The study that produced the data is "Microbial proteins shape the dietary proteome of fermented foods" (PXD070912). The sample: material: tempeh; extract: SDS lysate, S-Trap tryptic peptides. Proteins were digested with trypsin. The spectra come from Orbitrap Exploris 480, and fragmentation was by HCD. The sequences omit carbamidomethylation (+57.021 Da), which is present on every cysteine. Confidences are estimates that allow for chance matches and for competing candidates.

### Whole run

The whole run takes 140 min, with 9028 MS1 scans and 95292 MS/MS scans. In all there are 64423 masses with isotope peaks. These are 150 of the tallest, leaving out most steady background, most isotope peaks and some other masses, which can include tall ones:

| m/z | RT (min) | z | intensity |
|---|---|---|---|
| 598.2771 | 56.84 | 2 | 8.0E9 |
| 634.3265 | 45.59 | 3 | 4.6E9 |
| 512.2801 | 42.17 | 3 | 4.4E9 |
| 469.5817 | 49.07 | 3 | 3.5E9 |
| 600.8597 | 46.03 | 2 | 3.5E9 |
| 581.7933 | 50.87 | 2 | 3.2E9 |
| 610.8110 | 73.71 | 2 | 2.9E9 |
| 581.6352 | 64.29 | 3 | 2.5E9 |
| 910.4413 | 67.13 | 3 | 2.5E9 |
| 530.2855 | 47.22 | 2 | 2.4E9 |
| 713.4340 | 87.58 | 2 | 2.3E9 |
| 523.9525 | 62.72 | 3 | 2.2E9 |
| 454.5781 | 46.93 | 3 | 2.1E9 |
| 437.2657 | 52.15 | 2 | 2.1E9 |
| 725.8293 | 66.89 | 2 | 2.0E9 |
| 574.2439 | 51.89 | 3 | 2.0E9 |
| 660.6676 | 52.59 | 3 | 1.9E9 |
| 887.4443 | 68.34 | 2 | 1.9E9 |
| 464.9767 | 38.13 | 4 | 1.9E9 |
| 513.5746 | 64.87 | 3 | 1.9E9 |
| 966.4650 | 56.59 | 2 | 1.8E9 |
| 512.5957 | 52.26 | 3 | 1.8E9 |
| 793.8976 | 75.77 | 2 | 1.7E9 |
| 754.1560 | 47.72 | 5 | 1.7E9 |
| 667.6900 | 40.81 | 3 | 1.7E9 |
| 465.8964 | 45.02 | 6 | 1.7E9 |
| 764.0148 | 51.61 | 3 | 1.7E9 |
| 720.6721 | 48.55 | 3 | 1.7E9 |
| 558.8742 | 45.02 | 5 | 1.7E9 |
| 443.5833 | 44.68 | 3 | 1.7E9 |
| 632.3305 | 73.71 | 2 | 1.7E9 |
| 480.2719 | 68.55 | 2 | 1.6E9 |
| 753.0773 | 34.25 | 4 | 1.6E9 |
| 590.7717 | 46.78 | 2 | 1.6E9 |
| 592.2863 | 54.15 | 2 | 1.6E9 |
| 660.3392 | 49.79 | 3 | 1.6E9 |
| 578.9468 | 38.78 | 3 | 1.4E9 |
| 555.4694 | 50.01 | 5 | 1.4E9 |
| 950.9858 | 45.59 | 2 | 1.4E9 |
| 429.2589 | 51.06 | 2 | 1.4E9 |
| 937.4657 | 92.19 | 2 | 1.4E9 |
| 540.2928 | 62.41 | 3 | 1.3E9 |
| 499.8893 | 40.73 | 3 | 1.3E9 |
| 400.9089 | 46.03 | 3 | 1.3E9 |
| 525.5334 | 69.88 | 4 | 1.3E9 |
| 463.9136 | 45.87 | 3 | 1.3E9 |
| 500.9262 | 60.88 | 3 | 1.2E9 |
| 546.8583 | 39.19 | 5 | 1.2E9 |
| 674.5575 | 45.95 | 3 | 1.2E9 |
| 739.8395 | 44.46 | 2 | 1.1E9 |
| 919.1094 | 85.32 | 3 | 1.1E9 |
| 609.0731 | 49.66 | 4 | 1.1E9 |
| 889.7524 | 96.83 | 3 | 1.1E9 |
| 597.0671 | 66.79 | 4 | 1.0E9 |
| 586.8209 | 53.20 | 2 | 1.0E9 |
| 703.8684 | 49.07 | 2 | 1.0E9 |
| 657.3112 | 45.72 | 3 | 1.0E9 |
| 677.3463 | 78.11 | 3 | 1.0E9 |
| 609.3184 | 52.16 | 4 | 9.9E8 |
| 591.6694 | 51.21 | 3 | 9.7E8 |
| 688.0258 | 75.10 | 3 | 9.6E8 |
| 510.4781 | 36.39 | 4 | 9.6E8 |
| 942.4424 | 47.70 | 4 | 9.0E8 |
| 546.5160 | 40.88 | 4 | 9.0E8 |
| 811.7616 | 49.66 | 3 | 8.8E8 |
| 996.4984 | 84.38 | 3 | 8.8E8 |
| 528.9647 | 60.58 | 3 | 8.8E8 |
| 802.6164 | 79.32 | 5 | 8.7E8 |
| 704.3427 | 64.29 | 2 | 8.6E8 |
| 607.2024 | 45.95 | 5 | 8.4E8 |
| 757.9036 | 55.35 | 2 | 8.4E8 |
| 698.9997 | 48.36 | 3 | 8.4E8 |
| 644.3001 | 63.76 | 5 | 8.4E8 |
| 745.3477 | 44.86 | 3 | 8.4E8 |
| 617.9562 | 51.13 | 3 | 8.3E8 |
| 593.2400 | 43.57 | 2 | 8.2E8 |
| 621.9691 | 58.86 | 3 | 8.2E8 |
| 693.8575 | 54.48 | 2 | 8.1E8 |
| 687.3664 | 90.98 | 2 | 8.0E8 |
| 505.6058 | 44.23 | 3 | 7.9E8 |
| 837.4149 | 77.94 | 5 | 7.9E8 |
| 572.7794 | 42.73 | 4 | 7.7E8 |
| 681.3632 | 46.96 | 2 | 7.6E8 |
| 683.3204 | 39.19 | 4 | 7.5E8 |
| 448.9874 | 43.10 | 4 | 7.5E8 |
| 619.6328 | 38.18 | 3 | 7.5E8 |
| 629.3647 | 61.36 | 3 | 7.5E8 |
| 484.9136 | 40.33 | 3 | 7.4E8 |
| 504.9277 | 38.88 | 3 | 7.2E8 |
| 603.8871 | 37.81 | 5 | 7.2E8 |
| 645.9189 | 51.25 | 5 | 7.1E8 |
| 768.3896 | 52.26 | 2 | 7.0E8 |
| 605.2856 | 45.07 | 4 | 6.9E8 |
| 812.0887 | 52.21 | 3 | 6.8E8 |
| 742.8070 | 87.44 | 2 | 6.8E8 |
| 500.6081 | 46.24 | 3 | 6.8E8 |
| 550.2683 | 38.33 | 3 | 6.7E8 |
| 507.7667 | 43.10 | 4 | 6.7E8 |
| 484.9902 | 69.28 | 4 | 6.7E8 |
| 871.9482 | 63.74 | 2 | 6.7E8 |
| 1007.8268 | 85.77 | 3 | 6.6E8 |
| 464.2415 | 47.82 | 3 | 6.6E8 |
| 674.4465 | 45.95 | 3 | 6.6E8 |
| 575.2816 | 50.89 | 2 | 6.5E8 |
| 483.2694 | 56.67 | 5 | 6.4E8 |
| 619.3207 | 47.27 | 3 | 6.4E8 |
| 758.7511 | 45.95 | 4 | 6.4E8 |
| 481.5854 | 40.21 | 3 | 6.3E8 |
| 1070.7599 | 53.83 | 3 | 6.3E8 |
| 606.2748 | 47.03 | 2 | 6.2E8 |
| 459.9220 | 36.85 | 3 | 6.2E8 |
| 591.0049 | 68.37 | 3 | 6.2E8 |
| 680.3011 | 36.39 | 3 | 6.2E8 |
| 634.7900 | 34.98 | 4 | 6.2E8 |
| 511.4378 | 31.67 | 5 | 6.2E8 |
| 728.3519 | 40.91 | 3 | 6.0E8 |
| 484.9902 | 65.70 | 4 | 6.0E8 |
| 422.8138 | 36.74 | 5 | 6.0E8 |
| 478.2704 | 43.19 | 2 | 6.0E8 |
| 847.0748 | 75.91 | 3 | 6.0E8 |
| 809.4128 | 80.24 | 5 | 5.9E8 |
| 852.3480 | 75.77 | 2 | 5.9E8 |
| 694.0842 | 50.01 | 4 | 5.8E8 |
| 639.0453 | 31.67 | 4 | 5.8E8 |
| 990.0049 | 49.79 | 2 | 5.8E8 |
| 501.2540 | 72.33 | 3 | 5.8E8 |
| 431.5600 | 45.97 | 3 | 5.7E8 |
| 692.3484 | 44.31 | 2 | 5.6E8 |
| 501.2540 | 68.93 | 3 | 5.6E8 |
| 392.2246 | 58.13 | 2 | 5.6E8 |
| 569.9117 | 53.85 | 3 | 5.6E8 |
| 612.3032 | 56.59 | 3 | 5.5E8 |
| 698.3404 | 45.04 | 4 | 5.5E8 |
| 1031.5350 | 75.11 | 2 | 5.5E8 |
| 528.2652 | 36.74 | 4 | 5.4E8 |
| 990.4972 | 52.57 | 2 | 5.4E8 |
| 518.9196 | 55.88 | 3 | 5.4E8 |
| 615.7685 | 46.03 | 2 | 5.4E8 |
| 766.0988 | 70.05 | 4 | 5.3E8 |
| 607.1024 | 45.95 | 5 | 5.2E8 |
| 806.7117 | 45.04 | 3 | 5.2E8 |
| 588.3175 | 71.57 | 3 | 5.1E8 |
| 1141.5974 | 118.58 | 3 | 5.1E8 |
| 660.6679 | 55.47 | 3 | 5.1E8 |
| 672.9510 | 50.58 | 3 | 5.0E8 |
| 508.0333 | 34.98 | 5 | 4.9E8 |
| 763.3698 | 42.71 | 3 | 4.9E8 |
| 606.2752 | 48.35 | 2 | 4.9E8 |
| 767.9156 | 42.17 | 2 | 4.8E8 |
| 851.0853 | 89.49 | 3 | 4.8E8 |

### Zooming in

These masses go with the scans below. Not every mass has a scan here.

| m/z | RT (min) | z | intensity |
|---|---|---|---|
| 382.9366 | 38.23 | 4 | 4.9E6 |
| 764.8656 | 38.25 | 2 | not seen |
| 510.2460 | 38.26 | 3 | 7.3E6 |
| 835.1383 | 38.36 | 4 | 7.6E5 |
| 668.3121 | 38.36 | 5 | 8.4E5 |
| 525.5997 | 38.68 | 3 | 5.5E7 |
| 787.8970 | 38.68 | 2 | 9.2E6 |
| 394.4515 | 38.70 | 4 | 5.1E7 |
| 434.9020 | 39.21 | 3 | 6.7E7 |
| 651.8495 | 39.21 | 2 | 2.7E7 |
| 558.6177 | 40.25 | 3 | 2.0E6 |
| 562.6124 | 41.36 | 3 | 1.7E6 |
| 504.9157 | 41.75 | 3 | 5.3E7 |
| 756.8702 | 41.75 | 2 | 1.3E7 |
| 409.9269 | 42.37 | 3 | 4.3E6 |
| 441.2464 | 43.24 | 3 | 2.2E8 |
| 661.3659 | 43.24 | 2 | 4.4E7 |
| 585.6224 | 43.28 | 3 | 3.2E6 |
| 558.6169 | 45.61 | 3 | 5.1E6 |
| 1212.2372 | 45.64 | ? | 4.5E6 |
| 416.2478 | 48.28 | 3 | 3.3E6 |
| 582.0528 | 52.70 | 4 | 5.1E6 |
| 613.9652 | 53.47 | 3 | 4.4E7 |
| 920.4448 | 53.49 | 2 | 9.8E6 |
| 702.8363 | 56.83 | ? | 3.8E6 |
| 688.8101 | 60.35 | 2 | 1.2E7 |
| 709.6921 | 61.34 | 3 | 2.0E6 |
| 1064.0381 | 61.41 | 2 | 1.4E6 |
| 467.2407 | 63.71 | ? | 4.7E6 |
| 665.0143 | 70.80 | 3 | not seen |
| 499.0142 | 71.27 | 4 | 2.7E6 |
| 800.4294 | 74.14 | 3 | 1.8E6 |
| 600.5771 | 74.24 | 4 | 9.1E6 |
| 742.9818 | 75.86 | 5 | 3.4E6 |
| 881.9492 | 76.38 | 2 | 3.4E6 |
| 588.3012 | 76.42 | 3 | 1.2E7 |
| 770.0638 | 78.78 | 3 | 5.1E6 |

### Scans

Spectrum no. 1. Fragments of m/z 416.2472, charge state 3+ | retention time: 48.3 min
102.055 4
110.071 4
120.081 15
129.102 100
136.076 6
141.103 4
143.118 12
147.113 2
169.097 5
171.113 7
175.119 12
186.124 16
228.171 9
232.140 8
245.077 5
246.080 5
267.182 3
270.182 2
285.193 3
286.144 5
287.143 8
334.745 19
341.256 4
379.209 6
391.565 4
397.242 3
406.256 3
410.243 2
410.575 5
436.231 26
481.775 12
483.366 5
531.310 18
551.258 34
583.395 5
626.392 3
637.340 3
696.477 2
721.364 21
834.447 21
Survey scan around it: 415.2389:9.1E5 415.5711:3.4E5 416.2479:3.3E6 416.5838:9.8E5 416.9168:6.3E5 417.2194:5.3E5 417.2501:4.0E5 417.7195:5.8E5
Assignment: GKVKIGIN[Deamidated]GFGR, confident
What each peak is: 551.258: y5; 436.231: y4; 834.447: y8; 721.364: y7; 531.310: y10^2; 186.124: b2; 120.081: imm. F; 481.775: y9^2; 175.119: y1; 143.118: int(IG-CO); 228.171: int(KV); 232.140: y2; 171.113: int(IG); 379.209: y3; 583.395: b6; 410.575: parent-NH3^3; 169.097: b2-NH3; 341.256: int(VKI); 397.242: y11^3; 267.182: b3-H2O; 406.256: b8^2; 285.193: b3; 410.243: parent-H2O^3; 696.477: b7

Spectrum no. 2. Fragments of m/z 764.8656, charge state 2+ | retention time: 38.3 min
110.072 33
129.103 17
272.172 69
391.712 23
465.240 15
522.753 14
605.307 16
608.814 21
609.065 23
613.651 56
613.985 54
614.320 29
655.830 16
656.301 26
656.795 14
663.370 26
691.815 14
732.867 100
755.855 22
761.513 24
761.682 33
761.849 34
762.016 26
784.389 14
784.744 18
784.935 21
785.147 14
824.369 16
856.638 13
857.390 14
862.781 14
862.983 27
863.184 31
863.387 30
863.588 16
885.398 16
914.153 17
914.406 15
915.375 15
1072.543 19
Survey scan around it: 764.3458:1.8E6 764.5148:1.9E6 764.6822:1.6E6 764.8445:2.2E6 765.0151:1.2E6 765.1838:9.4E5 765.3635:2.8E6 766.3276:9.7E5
Assignment: M[Oxidation]ATHFEHLAEQAK, probable
What each peak is: 732.867: parent-CH4SO^2; 110.072: imm. H; 656.301: b11^2; 755.855: parent-H2O^2; 1072.543: y9; 129.103: y1-H2O; 605.307: y10^2; 655.830: y11^2; 691.815: b12^2

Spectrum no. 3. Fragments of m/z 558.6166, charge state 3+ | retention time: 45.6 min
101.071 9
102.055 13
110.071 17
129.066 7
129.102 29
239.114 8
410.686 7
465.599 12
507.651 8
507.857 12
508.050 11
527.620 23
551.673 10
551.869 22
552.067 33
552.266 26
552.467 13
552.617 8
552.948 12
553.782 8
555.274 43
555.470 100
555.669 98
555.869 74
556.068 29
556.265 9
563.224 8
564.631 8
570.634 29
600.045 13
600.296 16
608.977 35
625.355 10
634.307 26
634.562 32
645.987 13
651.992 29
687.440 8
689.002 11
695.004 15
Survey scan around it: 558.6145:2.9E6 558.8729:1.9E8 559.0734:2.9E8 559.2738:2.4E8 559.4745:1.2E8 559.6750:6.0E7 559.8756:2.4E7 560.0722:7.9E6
Assignment: QGENEGEDKGAIVTVK, possible
What each peak is: 129.102: y1-H2O; 102.055: imm. E; 552.948: parent-NH3^3; 101.071: a1; 552.617: parent-H2O^3; 687.440: y7

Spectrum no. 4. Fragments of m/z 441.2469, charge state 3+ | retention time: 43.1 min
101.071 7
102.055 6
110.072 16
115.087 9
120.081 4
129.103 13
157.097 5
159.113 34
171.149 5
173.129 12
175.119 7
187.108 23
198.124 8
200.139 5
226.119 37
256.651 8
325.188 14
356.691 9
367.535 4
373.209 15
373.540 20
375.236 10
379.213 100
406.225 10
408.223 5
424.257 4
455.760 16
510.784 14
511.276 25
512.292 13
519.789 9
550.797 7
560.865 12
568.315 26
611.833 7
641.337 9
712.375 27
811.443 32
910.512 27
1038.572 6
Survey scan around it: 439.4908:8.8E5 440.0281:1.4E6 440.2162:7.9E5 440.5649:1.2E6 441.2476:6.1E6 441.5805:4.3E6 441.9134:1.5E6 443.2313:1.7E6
Assignment: VSPQVVAEHTVR, confident
What each peak is: 379.213: y10^3; 226.119: int(PQ); 159.113: a2; 811.443: y7; 712.375: y6; 910.512: y8; 568.315: y10^2; 511.276: y9-NH3^2; 187.108: b2; 455.760: y8^2; 110.072: imm. H; 510.784: y9-H2O^2; 325.188: int(PQV); 512.292: y4; 406.225: y7^2; 375.236: y3; 356.691: y6^2; 519.789: y9^2; 641.337: y5; 256.651: y4^2; 198.124: int(PQ-CO); 175.119: y1; 101.071: imm. Q; 611.833: y11^2; 102.055: imm. E; 1038.572: y9; 408.223: y11^3; 424.257: int(PQVV)

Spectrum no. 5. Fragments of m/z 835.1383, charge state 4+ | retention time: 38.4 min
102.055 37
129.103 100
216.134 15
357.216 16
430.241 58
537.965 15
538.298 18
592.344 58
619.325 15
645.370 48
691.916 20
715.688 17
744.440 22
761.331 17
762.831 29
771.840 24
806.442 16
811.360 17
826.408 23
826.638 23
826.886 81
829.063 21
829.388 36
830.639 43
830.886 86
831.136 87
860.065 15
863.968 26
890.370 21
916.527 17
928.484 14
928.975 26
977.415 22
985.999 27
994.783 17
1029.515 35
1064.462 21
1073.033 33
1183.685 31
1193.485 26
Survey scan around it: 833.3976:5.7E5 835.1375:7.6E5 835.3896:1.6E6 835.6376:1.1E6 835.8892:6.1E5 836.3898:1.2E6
Assignment: KVESSDDESSESSDEDNDAKPAVTAVSKPSAR, confident
What each peak is: 831.136: parent-NH3^4+i; 830.886: parent-NH3^4; 430.241: y4; 592.344: y12^2; 645.370: y6; 830.639: parent-H2O^4; 102.055: imm. E; 1029.515: y20^2; 1073.033: y21^2; 1183.685: y12; 985.999: y19^2; 863.968: y17^2; 1193.485: b11; 977.415: b9; 744.440: y7; 890.370: b8; 691.916: y14^2; 538.298: y16^3+i; 715.688: y21^3; 916.527: y9; 761.331: b7; 806.442: y16^2; 357.216: b3; 216.134: int(SK); 537.965: y16^3; 619.325: y18^3; 928.484: y18^2

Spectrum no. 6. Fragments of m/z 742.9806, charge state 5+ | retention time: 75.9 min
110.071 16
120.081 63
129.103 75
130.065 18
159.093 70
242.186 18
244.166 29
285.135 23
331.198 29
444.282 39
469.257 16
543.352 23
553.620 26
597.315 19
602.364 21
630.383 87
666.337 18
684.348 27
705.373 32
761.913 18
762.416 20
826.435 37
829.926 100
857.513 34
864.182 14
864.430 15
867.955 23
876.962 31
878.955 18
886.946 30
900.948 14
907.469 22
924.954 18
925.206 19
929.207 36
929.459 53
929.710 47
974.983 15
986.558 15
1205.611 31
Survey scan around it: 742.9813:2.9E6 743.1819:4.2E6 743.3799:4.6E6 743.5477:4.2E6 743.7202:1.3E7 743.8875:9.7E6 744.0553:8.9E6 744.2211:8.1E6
Assignment: LKPDNRIESEGGLIETWNPNNKPFQCAGVALSR, probable
What each peak is: 829.926: y15^2; 159.093: imm. W; 120.081: imm. F; 826.435: b15^2; 705.373: b13^2; 876.962: b16^2; 1205.611: y11; 886.946: y16^2; 553.620: y15^3; 867.955: b16-H2O^2; 602.364: y6; 762.416: b14^2+i; 761.913: b14^2; 242.186: b2

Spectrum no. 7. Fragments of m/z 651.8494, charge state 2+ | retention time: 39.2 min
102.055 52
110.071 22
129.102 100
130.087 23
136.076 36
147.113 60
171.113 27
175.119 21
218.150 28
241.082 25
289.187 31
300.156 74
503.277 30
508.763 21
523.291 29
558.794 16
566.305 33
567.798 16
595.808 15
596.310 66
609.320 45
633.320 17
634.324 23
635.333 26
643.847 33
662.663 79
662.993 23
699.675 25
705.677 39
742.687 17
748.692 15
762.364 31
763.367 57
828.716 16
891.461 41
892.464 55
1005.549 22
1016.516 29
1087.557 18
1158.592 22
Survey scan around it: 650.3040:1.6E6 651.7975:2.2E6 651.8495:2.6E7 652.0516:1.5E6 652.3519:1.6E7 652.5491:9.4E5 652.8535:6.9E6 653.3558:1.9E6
Assignment: LGELKESAADAAK, confident
What each peak is: 129.102: y1-H2O; 300.156: b3; 147.113: y1; 102.055: imm. E; 289.187: y3; 762.364: y8; 218.150: y2; 171.113: b2; 130.087: y1-NH3; 633.320: y7

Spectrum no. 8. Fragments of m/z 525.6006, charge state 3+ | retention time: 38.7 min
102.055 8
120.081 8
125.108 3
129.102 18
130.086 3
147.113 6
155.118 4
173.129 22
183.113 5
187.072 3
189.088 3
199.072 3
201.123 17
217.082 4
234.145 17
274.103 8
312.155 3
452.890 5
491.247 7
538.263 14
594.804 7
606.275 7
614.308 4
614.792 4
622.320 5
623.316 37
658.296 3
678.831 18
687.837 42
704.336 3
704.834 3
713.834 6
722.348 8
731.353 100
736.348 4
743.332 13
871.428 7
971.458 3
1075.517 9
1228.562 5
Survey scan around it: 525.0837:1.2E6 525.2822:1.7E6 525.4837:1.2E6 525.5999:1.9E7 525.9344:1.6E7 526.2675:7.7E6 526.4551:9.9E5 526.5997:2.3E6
Assignment: LSEGLGFKHDQESK, confident
What each peak is: 731.353: y13^2; 687.837: y12^2; 623.316: y11^2; 173.129: a2; 129.102: y1-H2O; 678.831: y12-H2O^2; 234.145: y2; 201.123: b2; 538.263: y9^2; 743.332: y6; 1075.517: y9; 120.081: imm. F; 722.348: y13-H2O^2; 102.055: imm. E; 274.103: int(SEG); 594.804: y10^2; 606.275: y5; 491.247: y4; 871.428: y7; 147.113: y1; 183.113: b2-H2O; 217.082: int(SE); 614.308: y11-H2O^2; 312.155: b3-H2O; 189.088: int(SE-CO); 130.086: y1-NH3; 199.072: int(SE-H2O); 187.072: int(EG)

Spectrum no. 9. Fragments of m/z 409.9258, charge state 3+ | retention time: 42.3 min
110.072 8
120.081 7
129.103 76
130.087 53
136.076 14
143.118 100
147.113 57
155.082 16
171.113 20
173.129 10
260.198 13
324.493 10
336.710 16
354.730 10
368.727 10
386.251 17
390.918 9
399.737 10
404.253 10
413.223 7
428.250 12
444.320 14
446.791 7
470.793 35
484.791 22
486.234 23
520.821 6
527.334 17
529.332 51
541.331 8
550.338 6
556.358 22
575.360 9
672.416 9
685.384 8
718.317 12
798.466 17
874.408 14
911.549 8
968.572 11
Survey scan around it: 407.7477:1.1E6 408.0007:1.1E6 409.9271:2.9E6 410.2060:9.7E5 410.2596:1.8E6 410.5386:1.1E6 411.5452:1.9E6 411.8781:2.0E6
Assignment: GLTRKPMALIK, confident
What each peak is: 143.118: a2; 129.103: y1-H2O; 147.113: y1; 130.087: y1-NH3; 529.332: y9^2; 556.358: b5; 484.791: b9^2; 171.113: b2; 386.251: int(TRK); 336.710: y6^2; 444.320: y4; 260.198: y2; 428.250: b8^2; 968.572: b9; 404.253: parent-NH3^3; 575.360: y5; 390.918: y10^3; 672.416: y6; 541.331: b10^2; 413.223: int(PMAL); 520.821: y9-NH3^2

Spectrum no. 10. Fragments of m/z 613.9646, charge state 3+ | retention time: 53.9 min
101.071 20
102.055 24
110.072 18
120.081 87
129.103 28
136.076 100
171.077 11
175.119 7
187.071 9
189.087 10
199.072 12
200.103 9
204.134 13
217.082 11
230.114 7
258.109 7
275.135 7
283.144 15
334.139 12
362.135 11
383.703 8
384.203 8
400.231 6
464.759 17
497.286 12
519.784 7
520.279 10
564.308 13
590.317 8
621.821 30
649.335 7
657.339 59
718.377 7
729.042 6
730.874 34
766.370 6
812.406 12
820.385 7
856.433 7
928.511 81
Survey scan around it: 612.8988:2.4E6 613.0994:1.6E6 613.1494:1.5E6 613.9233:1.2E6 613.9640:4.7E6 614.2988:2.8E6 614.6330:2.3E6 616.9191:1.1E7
Assignment: ESYFADAQPLQKEEGK, confident
What each peak is: 136.076: imm. Y; 120.081: imm. F; 928.511: y8; 657.339: y12^2; 730.874: y13^2; 621.821: y11^2; 129.103: y1-H2O; 102.055: a1; 101.071: imm. Q; 464.759: y8^2; 564.308: y10^2; 204.134: y2; 812.406: y14^2; 334.139: int(FAD); 199.072: b2-H2O; 217.082: b2; 362.135: b3-H2O; 189.087: a2; 520.279: y9-NH3^2; 187.071: int(AD); 200.103: int(AQ); 590.317: y5; 718.377: y6; 519.784: y9-H2O^2; 258.109: int(ADA)

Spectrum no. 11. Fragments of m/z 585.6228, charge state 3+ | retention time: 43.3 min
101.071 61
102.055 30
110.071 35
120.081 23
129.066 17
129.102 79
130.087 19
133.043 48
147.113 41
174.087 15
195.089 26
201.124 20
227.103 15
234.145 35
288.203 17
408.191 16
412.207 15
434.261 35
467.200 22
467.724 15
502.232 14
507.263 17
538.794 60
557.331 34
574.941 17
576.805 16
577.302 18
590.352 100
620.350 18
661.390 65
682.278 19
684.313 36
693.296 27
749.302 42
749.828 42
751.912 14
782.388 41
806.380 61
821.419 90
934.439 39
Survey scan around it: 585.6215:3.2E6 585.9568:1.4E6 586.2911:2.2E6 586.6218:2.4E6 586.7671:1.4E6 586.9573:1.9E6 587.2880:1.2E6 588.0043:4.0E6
Assignment: NSQHPELQCAGVTVSK, confident
What each peak is: 590.352: y6; 821.419: y8; 129.102: y1-H2O; 661.390: y7; 101.071: imm. Q; 806.380: b7; 133.043: imm. C(cam); 147.113: y1; 934.439: b8; 110.071: imm. H; 234.145: y2; 434.261: y4; 102.055: imm. E; 693.296: b6; 467.200: b4; 201.124: int(VT); 130.087: y1-NH3; 129.066: int(AG); 467.724: b8^2; 174.087: a2; 227.103: int(PE)

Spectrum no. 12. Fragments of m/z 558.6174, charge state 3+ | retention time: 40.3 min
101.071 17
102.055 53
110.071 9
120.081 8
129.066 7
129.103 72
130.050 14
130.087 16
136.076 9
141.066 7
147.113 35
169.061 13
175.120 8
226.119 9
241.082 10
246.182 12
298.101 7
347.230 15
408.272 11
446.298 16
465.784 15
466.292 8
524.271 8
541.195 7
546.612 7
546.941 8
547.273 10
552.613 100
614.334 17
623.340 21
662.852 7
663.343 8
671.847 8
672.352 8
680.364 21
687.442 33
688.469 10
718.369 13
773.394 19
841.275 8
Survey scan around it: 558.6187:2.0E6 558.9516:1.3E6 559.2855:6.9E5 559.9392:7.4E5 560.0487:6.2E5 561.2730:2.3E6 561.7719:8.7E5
Assignment: QGENEGEDKGAIVTVK, confident
What each peak is: 552.613: parent-H2O^3; 129.103: y1-H2O; 102.055: imm. E; 147.113: y1; 687.442: y7; 680.364: y13^2; 623.340: y12^2; 773.394: y15^2; 101.071: a1; 614.334: y12-H2O^2; 130.087: y1-NH3; 446.298: y4; 465.784: y9^2; 347.230: y3; 169.061: b2-NH3; 246.182: y2; 408.272: y8^2; 672.352: y13-NH3^2+i; 671.847: y13-NH3^2; 541.195: b5-NH3; 129.066: int(GA); 298.101: b3-NH3

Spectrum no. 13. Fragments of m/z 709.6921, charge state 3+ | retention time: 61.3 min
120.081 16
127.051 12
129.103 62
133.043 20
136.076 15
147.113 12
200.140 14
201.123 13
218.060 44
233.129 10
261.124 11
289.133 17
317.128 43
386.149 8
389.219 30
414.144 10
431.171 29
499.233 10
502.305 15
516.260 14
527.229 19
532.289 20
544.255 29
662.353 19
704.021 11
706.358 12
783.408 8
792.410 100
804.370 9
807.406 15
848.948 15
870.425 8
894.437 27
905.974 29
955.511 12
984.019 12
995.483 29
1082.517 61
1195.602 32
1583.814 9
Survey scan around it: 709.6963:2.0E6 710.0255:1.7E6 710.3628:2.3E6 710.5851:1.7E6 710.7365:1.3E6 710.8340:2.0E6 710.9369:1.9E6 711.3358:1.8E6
Assignment: CGVNIPYKISTSTNCATIK, confident
What each peak is: 792.410: y14^2; 129.103: y1-H2O; 1082.517: y10; 218.060: b2; 317.128: b3; 1195.602: y11; 389.219: int(PYK); 905.974: y16^2; 431.171: b4; 544.255: b5; 995.483: y9; 894.437: y8; 133.043: a1; 662.353: y12^2; 527.229: b5-NH3; 289.133: a3; 136.076: imm. Y; 848.948: y15^2; 807.406: y7; 502.305: int(IPYK); 516.260: a5; 201.123: int(IS); 955.511: y17^2; 984.019: y18^2; 147.113: y1; 706.358: y6; 704.021: parent-NH3^3; 261.124: int(PY); 414.144: b4-NH3; 233.129: int(PY-CO); 804.370: b7; 1583.814: y14; 783.408: y14-H2O^2

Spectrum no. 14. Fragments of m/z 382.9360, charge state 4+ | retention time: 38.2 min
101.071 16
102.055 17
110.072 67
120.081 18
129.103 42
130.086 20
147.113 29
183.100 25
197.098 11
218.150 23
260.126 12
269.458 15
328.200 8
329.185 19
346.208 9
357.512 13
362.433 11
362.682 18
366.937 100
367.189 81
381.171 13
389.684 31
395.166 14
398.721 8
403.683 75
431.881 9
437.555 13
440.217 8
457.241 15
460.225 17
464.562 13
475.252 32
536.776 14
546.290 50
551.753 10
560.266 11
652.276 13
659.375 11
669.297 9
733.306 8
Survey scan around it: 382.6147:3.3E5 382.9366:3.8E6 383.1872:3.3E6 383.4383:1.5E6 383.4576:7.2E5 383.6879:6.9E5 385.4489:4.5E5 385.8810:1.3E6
Assignment: M[Oxidation]ATHFEHLAEQAK, confident
What each peak is: 366.937: parent-CH4SO^4; 367.189: parent-CH4SO^4+i; 110.072: imm. H; 546.290: y5; 129.103: y1-H2O; 475.252: y4; 147.113: y1; 218.150: y2; 130.086: y1-NH3; 329.185: y3-NH3; 120.081: imm. F; 102.055: imm. E; 101.071: imm. Q; 457.241: y4-H2O; 536.776: y9^2; 437.555: y11^3; 659.375: y6; 346.208: y3; 669.297: b6-CH4SO; 398.721: y7^2; 328.200: y3-H2O; 733.306: b6

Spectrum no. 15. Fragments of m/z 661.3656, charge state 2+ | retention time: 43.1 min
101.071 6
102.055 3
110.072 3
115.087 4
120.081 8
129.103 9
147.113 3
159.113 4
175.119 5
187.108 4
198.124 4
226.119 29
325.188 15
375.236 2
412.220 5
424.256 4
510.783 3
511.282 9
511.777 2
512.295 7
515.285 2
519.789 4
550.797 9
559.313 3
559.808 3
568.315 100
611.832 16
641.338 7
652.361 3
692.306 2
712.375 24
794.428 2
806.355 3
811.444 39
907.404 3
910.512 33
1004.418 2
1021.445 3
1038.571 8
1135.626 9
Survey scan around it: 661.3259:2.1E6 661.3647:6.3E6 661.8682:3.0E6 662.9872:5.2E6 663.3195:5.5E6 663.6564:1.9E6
Same neutral mass as scan 4, at another charge and at about the same time. Shared peaks include that scan's y5, y6, y7, y8, y9, y9^2, y10^2 and y11^2.
Assignment: VSPQVVAEHTVR, confident
What each peak is: 568.315: y10^2; 811.444: y7; 910.512: y8; 226.119: int(PQ); 712.375: y6; 611.832: y11^2; 325.188: int(PQV); 1135.626: y10; 1038.571: y9; 641.338: y5; 512.295: y4; 101.071: imm. Q; 412.220: b4; 175.119: y1; 424.256: int(PQVV); 159.113: a2; 187.108: b2; 198.124: int(PQ-CO); 519.789: y9^2; 102.055: imm. E; 559.808: y10-NH3^2; 559.313: y10-H2O^2; 652.361: parent-H2O^2; 510.783: y9-H2O^2; 110.072: imm. H; 375.236: y3

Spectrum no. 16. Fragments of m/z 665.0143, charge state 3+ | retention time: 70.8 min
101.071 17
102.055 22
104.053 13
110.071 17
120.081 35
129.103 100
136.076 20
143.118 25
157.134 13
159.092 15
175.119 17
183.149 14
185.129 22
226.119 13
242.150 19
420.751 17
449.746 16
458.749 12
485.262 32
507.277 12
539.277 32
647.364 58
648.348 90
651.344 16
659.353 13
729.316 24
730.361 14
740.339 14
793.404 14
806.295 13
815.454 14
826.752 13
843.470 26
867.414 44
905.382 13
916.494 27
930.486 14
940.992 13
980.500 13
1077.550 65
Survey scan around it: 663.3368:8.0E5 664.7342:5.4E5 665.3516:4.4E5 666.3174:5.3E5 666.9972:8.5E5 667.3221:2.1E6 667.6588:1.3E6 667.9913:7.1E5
Assignment: KGLKEQMTPLSEFEDKL, probable
What each peak is: 1077.550: y9; 867.414: y7; 120.081: imm. F; 539.277: y9^2; 916.494: b8; 102.055: imm. E; 101.071: imm. Q; 651.344: y5; 449.746: b8-H2O^2; 815.454: b7; 980.500: y8; 659.353: parent-NH3^3; 104.053: imm. M; 507.277: b9^2; 458.749: b8^2

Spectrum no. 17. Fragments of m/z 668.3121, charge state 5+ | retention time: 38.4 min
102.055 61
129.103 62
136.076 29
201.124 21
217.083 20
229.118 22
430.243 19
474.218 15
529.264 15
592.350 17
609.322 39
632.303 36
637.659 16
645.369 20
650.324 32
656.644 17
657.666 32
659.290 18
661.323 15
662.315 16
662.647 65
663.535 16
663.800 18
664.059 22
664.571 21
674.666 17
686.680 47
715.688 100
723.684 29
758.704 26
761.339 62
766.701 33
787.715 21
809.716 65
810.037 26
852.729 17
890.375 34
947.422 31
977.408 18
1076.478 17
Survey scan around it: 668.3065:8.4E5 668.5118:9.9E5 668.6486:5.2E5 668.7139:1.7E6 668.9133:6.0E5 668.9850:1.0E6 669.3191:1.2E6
Same neutral mass as scan 5, at another charge and at about the same time. Shared peaks include scan 5's b7, b8, b9, y4, y6, y12^2 and y21^3.
Assignment: KVESSDDESSESSDEDNDAKPAVTAVSKPSAR, probable
What each peak is: 715.688: y21^3; 761.339: b7; 102.055: imm. E; 686.680: y20^3; 890.375: b8; 657.666: y19^3; 758.704: y22^3; 787.715: y23^3; 645.369: y6; 430.243: y4; 977.408: b9; 592.350: y12^2

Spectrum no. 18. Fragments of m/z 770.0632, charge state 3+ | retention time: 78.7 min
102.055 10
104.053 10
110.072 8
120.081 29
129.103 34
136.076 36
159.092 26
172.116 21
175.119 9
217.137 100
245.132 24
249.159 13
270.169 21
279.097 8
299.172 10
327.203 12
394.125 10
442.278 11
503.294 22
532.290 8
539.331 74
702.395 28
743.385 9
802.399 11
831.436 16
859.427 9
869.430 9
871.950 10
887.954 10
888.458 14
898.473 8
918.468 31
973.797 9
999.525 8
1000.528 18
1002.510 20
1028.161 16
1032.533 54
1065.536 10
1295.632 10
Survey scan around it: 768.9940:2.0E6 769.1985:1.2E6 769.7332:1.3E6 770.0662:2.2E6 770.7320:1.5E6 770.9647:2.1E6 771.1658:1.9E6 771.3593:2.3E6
Assignment: MIPTKPM[Oxidation]VVETFSEYPPLGR, confident
What each peak is: 217.137: a2; 539.331: y5; 1032.533: y18^2; 136.076: imm. Y; 918.468: y8; 120.081: imm. F; 702.395: y6; 245.132: b2; 270.169: y5^2; 1000.528: y18-CH4SO^2; 831.436: y7; 327.203: int(PTK); 442.278: y4; 104.053: imm. M; 1065.536: y9; 1295.632: y11; 102.055: imm. E; 869.430: y15^2; 175.119: y1

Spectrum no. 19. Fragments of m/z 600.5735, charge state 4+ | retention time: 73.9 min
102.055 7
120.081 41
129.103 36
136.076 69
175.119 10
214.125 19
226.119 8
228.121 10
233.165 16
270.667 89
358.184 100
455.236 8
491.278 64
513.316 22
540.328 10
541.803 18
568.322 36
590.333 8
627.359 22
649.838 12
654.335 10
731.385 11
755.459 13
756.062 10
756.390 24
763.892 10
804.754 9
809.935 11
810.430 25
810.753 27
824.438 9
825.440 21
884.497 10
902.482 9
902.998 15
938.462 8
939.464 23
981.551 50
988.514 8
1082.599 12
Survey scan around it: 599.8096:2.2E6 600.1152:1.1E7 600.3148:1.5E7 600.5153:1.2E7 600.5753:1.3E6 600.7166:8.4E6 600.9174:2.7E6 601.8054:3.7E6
Assignment: KINAYPSVDLVMDKPNGPVWR, probable
What each peak is: 136.076: imm. Y; 825.440: y7; 649.838: y11^2; 763.892: y13^2; 175.119: y1; 590.333: b5; 988.514: b9

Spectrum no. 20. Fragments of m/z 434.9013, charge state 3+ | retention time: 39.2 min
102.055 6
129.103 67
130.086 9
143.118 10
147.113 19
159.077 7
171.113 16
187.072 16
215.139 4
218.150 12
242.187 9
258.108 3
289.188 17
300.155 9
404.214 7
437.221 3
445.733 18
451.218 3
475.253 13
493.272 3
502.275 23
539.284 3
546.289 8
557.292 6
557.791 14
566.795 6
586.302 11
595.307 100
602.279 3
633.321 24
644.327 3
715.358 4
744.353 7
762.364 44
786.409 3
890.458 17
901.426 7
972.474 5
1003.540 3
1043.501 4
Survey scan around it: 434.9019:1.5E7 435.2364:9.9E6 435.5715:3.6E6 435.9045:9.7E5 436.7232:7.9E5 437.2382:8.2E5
The same neutral mass as scan 7, in a different charge state and at about the same time. The peaks in common include scan 7's b2, b3, y1, y2, y3, y7 and y8.
Assignment: LGELKESAADAAK, confident
What each peak is: 595.307: y12^2; 129.103: y1-H2O; 762.364: y8; 633.321: y7; 502.275: y10^2; 147.113: y1; 445.733: y9^2; 890.458: y9; 289.188: y3; 171.113: b2; 187.072: int(GE); 557.791: y11-H2O^2; 475.253: y5; 218.150: y2; 586.302: y12-H2O^2; 143.118: a2; 130.086: y1-NH3; 300.155: b3; 242.187: int(LK); 546.289: y6; 404.214: y4; 744.353: y8-H2O; 159.077: int(SA); 566.795: y11^2; 102.055: imm. E; 1003.540: y10; 258.108: int(AAD); 437.221: y9-NH3^2; 493.272: y10-H2O^2

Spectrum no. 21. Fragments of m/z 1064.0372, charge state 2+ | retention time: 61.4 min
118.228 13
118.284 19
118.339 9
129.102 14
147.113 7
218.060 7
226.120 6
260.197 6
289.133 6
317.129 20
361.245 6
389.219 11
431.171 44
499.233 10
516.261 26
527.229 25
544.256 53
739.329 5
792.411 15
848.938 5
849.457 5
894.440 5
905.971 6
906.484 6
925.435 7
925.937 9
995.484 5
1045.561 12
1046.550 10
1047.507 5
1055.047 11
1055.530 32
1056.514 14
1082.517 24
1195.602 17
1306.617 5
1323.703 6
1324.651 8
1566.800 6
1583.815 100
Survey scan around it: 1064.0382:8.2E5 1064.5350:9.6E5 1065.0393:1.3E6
Same neutral mass as scan 13, in a different charge state and at about the same time. The peaks in common include scan 13's y1, y8, y9, y10, y11, y14, y14^2 and y16^2.
Assignment: CGVNIPYKISTSTNCATIK, confident
What each peak is: 1583.815: y14; 544.256: b5; 431.171: b4; 1055.530: parent-NH3^2; 516.261: a5; 527.229: b5-NH3; 1082.517: y10; 317.129: b3; 1195.602: y11; 792.411: y14^2; 129.102: y1-H2O; 1045.561: b9; 389.219: int(PYK); 925.937: b17-H2O^2+i; 218.060: b2; 147.113: y1; 925.435: b17-H2O^2; 905.971: y16^2; 361.245: y3; 1323.703: y12; 260.197: y2; 289.133: a3; 1566.800: y14-NH3; 995.484: y9; 894.440: y8

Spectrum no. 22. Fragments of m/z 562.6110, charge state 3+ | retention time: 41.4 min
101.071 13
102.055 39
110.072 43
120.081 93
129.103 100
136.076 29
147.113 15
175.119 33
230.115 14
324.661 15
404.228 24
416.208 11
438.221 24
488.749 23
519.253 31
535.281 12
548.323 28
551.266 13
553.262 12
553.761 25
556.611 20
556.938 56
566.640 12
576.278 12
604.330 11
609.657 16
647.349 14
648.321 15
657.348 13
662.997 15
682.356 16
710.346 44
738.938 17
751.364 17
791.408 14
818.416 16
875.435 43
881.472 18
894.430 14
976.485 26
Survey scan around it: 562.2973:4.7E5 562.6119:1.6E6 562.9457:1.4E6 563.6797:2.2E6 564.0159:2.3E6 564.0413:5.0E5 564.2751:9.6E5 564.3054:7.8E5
Assignment: RAMGFFTGGNKDQTR, confident
What each peak is: 120.081: imm. F; 556.938: parent-NH3^3; 710.346: b6; 875.435: y8; 175.119: y1; 519.253: y4; 976.485: y9; 553.761: y10-NH3^2; 438.221: y8^2; 404.228: y3; 488.749: y9^2; 556.611: parent-H2O^3; 682.356: a6; 818.416: y7; 647.349: y5; 230.115: int(QT); 101.071: imm. Q; 416.208: b4

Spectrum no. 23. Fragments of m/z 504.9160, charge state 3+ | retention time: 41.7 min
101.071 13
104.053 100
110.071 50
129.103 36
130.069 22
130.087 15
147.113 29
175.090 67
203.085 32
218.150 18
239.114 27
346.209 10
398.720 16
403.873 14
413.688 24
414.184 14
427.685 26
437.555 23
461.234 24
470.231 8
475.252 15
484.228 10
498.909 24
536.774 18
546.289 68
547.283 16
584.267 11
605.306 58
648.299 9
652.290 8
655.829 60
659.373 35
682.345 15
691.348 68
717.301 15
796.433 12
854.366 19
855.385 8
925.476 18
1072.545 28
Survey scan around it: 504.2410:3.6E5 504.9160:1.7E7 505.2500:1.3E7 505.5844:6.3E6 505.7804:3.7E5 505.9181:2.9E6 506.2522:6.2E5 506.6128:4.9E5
Compared with scan 14, this peptide measures about 15.99 Da lighter. The peaks in common include scan 14's y2, y3, y4, y5, y6, y7^2, y9^2 and y11^3. Moved by the same mass: that scan's b6 to 717.301.
Assignment: MATHFEHLAEQAK, confident
What each peak is: 104.053: imm. M; 546.289: y5; 691.348: y12^2; 175.090: a2; 655.829: y11^2; 605.306: y10^2; 110.071: imm. H; 129.103: y1-H2O; 659.373: y6; 203.085: b2; 147.113: y1; 1072.545: y9; 239.114: int(TH); 427.685: b7^2; 498.909: parent-H2O^3; 461.234: y12^3; 437.555: y11^3; 854.366: b7; 536.774: y9^2; 925.476: y8; 218.150: y2; 398.720: y7^2; 130.087: y1-NH3; 682.345: y12-H2O^2; 717.301: b6; 475.252: y4; 403.873: y10^3; 101.071: imm. Q; 796.433: y7; 584.267: b10^2; 484.228: b8^2; 346.209: y3; 648.299: b11^2

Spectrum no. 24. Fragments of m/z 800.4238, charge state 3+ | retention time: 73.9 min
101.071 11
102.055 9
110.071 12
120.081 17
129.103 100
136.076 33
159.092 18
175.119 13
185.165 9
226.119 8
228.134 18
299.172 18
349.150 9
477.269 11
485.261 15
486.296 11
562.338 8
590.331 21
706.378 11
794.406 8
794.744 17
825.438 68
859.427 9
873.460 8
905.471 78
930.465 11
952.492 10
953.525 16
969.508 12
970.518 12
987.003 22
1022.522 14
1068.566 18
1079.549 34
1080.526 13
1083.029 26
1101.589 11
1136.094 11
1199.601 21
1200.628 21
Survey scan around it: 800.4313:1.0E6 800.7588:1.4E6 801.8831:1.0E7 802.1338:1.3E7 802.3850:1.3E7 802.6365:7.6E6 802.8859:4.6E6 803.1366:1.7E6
Same neutral mass as scan 19, at another charge and at about the same time. Recurring here: scan 19's b5, y1 and y7.
Assignment: KINAYPSVDLVMDKPNGPVWR, confident
What each peak is: 905.471: y16^2; 825.438: y7; 1079.549: y19^2; 136.076: imm. Y; 987.003: y17^2; 1199.601: y10; 590.331: b5; 1068.566: y9; 299.172: int(INA); 228.134: int(IN); 159.092: imm. W; 794.744: parent-NH3^3; 953.525: y8; 1022.522: y18^2; 175.119: y1; 970.518: b18^2; 1101.589: b10; 1136.094: y20^2; 706.378: y12^2; 477.269: y8^2; 349.150: int(NAY); 794.406: parent-H2O^3; 562.338: a5

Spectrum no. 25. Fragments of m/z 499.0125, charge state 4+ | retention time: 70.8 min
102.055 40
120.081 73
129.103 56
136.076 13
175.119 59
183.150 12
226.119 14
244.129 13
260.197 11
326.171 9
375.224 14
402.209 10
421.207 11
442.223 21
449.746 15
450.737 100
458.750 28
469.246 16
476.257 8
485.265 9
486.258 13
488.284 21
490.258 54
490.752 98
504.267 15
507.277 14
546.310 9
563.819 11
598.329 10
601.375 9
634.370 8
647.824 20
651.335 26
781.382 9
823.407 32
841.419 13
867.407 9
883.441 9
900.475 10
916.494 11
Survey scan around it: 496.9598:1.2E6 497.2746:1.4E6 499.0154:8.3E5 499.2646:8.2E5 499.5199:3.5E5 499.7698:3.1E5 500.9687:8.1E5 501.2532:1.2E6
Same neutral mass as scan 16, at another charge and at about the same time. Recurring here: that scan's b8, b8^2, b9^2, y5 and y7.
Assignment: KGLKEQMTPLSEFEDKL, probable
What each peak is: 490.752: y8^2; 120.081: imm. F; 102.055: imm. E; 458.750: b8^2; 651.335: y5; 504.267: y4; 449.746: b8-H2O^2; 507.277: b9^2; 375.224: y3; 486.258: y4-H2O; 563.819: b10^2; 260.197: y2; 916.494: b8; 598.329: b11-H2O^2; 326.171: y5^2; 867.407: y7

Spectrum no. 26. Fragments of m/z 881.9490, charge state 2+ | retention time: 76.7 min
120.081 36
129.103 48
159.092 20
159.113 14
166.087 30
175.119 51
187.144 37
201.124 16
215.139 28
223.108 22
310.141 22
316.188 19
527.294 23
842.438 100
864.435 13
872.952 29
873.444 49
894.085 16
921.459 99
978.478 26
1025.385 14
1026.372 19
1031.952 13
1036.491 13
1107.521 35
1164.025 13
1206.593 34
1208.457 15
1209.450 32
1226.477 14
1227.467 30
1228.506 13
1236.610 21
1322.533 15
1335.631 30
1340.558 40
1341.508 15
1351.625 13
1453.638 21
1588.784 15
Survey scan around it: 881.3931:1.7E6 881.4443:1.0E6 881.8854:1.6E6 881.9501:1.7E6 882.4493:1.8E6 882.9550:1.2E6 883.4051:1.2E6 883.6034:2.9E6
Assignment: LAARDTVDGWFNIER, probable
What each peak is: 842.438: b8; 921.459: y7; 175.119: y1; 873.444: parent-NH3^2; 120.081: imm. F; 872.952: parent-H2O^2; 527.294: b5; 1236.610: y10; 159.092: imm. W; 201.124: int(TV); 1588.784: b14; 1036.491: y8; 864.435: y6; 1351.625: y11

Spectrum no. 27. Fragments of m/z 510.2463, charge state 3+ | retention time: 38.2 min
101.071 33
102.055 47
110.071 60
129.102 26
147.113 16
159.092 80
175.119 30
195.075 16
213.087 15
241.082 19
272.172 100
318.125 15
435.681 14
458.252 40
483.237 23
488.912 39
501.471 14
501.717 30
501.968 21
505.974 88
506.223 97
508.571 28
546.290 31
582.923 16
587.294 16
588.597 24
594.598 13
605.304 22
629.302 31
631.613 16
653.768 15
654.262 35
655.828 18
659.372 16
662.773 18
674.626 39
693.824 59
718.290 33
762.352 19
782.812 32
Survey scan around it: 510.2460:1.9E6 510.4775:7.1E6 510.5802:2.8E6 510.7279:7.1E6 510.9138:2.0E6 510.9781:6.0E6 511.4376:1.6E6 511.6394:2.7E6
The same neutral mass as scan 14, in a different charge state and at about the same time. The peaks in common include scan 14's y1, y5 and y6.
Assignment: M[Oxidation]ATHFEHLAEQAK, probable
What each peak is: 110.071: imm. H; 102.055: imm. E; 488.912: parent-CH4SO^3; 101.071: imm. Q; 546.290: y5; 129.102: y1-H2O; 605.304: y10^2; 655.828: y11^2; 147.113: y1; 659.372: y6; 435.681: b7^2

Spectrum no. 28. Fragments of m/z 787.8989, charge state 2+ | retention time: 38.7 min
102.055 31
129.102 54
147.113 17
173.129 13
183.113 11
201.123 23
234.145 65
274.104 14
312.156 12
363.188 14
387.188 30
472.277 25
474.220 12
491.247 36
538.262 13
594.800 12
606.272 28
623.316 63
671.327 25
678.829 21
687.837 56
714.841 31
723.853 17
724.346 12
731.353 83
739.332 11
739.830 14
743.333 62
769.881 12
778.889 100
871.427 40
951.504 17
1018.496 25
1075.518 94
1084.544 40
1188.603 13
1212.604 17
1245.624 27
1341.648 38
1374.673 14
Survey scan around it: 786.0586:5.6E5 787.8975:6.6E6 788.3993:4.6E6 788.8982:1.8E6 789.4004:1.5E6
Same neutral mass as scan 8, at another charge and at about the same time. Shared peaks include that scan's y6, y7, y9, y9^2, y10^2, y11^2, y12^2 and y13^2.
Assignment: LSEGLGFKHDQESK, confident
What each peak is: 778.889: parent-H2O^2; 1075.518: y9; 731.353: y13^2; 234.145: y2; 623.316: y11^2; 743.333: y6; 687.837: y12^2; 129.102: y1-H2O; 1084.544: b10; 871.427: y7; 1341.648: b12; 491.247: y4; 714.841: b13^2; 102.055: imm. E; 387.188: b4; 606.272: y5; 1245.624: y11; 1018.496: y8; 671.327: b12^2; 201.123: b2; 678.829: y12-H2O^2; 147.113: y1; 951.504: b9-H2O; 1212.604: b11; 1374.673: y12; 274.104: int(SEG); 363.188: y3; 173.129: a2; 1188.603: y10; 538.262: y9^2; 312.156: b3-H2O; 474.220: y4-NH3; 594.800: y10^2; 183.113: b2-H2O

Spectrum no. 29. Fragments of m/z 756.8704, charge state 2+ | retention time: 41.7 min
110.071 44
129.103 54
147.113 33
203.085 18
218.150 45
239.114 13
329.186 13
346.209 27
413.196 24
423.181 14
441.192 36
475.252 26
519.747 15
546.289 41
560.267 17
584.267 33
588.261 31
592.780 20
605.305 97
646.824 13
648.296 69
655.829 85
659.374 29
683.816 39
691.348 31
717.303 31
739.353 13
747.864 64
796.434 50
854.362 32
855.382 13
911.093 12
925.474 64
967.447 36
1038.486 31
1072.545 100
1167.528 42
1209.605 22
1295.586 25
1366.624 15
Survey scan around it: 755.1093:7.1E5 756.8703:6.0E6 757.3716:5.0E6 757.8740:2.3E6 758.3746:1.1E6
Same neutral mass as scan 23, at another charge and at about the same time. Shared peaks include that scan's y5, y6, y7, y8, y9, y10^2, y11^2 and y12^2.
Assignment: MATHFEHLAEQAK, confident
What each peak is: 1072.545: y9; 605.305: y10^2; 655.829: y11^2; 648.296: b11^2; 925.474: y8; 747.864: parent-H2O^2; 129.103: y1-H2O; 796.434: y7; 218.150: y2; 110.071: imm. H; 1167.528: b10; 546.289: y5; 683.816: b12^2; 967.447: b8; 441.192: b4; 147.113: y1; 584.267: b10^2; 854.362: b7; 588.261: b5; 717.303: b6; 691.348: y12^2; 1038.486: b9; 659.374: y6; 346.209: y3; 475.252: y4; 1295.586: b11; 413.196: a4; 1209.605: y10; 203.085: b2; 560.267: a5; 1366.624: b12; 519.747: b9^2; 423.181: b4-H2O; 239.114: int(TH); 329.186: y3-NH3; 646.824: y11-H2O^2

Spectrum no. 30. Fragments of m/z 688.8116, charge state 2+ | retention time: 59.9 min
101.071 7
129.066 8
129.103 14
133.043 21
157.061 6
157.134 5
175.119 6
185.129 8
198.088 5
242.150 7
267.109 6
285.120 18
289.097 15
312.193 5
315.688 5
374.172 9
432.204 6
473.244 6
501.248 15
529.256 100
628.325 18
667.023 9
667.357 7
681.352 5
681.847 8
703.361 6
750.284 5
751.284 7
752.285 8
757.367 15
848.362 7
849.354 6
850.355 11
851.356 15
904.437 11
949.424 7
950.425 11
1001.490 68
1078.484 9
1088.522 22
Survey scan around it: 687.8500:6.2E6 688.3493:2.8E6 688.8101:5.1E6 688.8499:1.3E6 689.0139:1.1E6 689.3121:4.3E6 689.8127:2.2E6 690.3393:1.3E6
Assignment: GACSPFEVPPCR, confident
What each peak is: 529.256: y4; 1001.490: y8; 1088.522: y9; 133.043: imm. C(cam); 628.325: y5; 757.367: y6; 501.248: y8^2; 289.097: b3; 904.437: y7; 374.172: int(PFE); 129.066: b2; 848.362: b8; 101.071: a2; 175.119: y1; 473.244: int(PFEV); 432.204: y3

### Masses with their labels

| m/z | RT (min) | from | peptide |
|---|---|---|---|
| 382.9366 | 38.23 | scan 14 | M[Oxidation]ATHFEHLAEQAK |
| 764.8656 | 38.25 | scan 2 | M[Oxidation]ATHFEHLAEQAK |
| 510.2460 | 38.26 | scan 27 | M[Oxidation]ATHFEHLAEQAK |
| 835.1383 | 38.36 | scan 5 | KVESSDDESSESSDEDNDAKPAVTAVSKPSAR |
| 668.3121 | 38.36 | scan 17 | KVESSDDESSESSDEDNDAKPAVTAVSKPSAR |
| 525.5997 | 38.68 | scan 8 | LSEGLGFKHDQESK |
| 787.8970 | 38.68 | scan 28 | LSEGLGFKHDQESK |
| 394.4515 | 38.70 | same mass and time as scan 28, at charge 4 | LSEGLGFKHDQESK |
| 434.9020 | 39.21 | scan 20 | LGELKESAADAAK |
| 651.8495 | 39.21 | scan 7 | LGELKESAADAAK |
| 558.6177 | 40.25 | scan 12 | QGENEGEDKGAIVTVK |
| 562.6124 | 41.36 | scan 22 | RAMGFFTGGNKDQTR |
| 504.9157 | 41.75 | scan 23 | MATHFEHLAEQAK |
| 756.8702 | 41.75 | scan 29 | MATHFEHLAEQAK |
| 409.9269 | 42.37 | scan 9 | GLTRKPMALIK |
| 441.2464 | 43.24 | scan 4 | VSPQVVAEHTVR |
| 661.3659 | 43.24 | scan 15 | VSPQVVAEHTVR |
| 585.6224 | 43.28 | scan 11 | NSQHPELQCAGVTVSK |
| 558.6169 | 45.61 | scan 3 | QGENEGEDKGAIVTVK (uncertain) |
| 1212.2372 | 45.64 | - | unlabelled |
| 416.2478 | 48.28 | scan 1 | GKVKIGIN[Deamidated]GFGR |
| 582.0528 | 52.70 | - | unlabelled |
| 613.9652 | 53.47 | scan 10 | ESYFADAQPLQKEEGK |
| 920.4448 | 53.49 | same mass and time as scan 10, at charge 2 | ESYFADAQPLQKEEGK |
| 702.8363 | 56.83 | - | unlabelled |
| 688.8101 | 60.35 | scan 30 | GACSPFEVPPCR |
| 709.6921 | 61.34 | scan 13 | CGVNIPYKISTSTNCATIK |
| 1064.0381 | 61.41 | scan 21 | CGVNIPYKISTSTNCATIK |
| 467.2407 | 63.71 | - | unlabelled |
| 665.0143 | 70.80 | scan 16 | KGLKEQMTPLSEFEDKL |
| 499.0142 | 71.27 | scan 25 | KGLKEQMTPLSEFEDKL |
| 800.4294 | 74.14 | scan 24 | KINAYPSVDLVMDKPNGPVWR |
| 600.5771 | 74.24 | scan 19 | KINAYPSVDLVMDKPNGPVWR |
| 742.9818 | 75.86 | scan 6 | LKPDNRIESEGGLIETWNPNNKPFQCAGVALSR |
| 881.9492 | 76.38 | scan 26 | LAARDTVDGWFNIER |
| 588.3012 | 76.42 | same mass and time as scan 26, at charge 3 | LAARDTVDGWFNIER |
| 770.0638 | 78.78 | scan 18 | MIPTKPM[Oxidation]VVETFSEYPPLGR |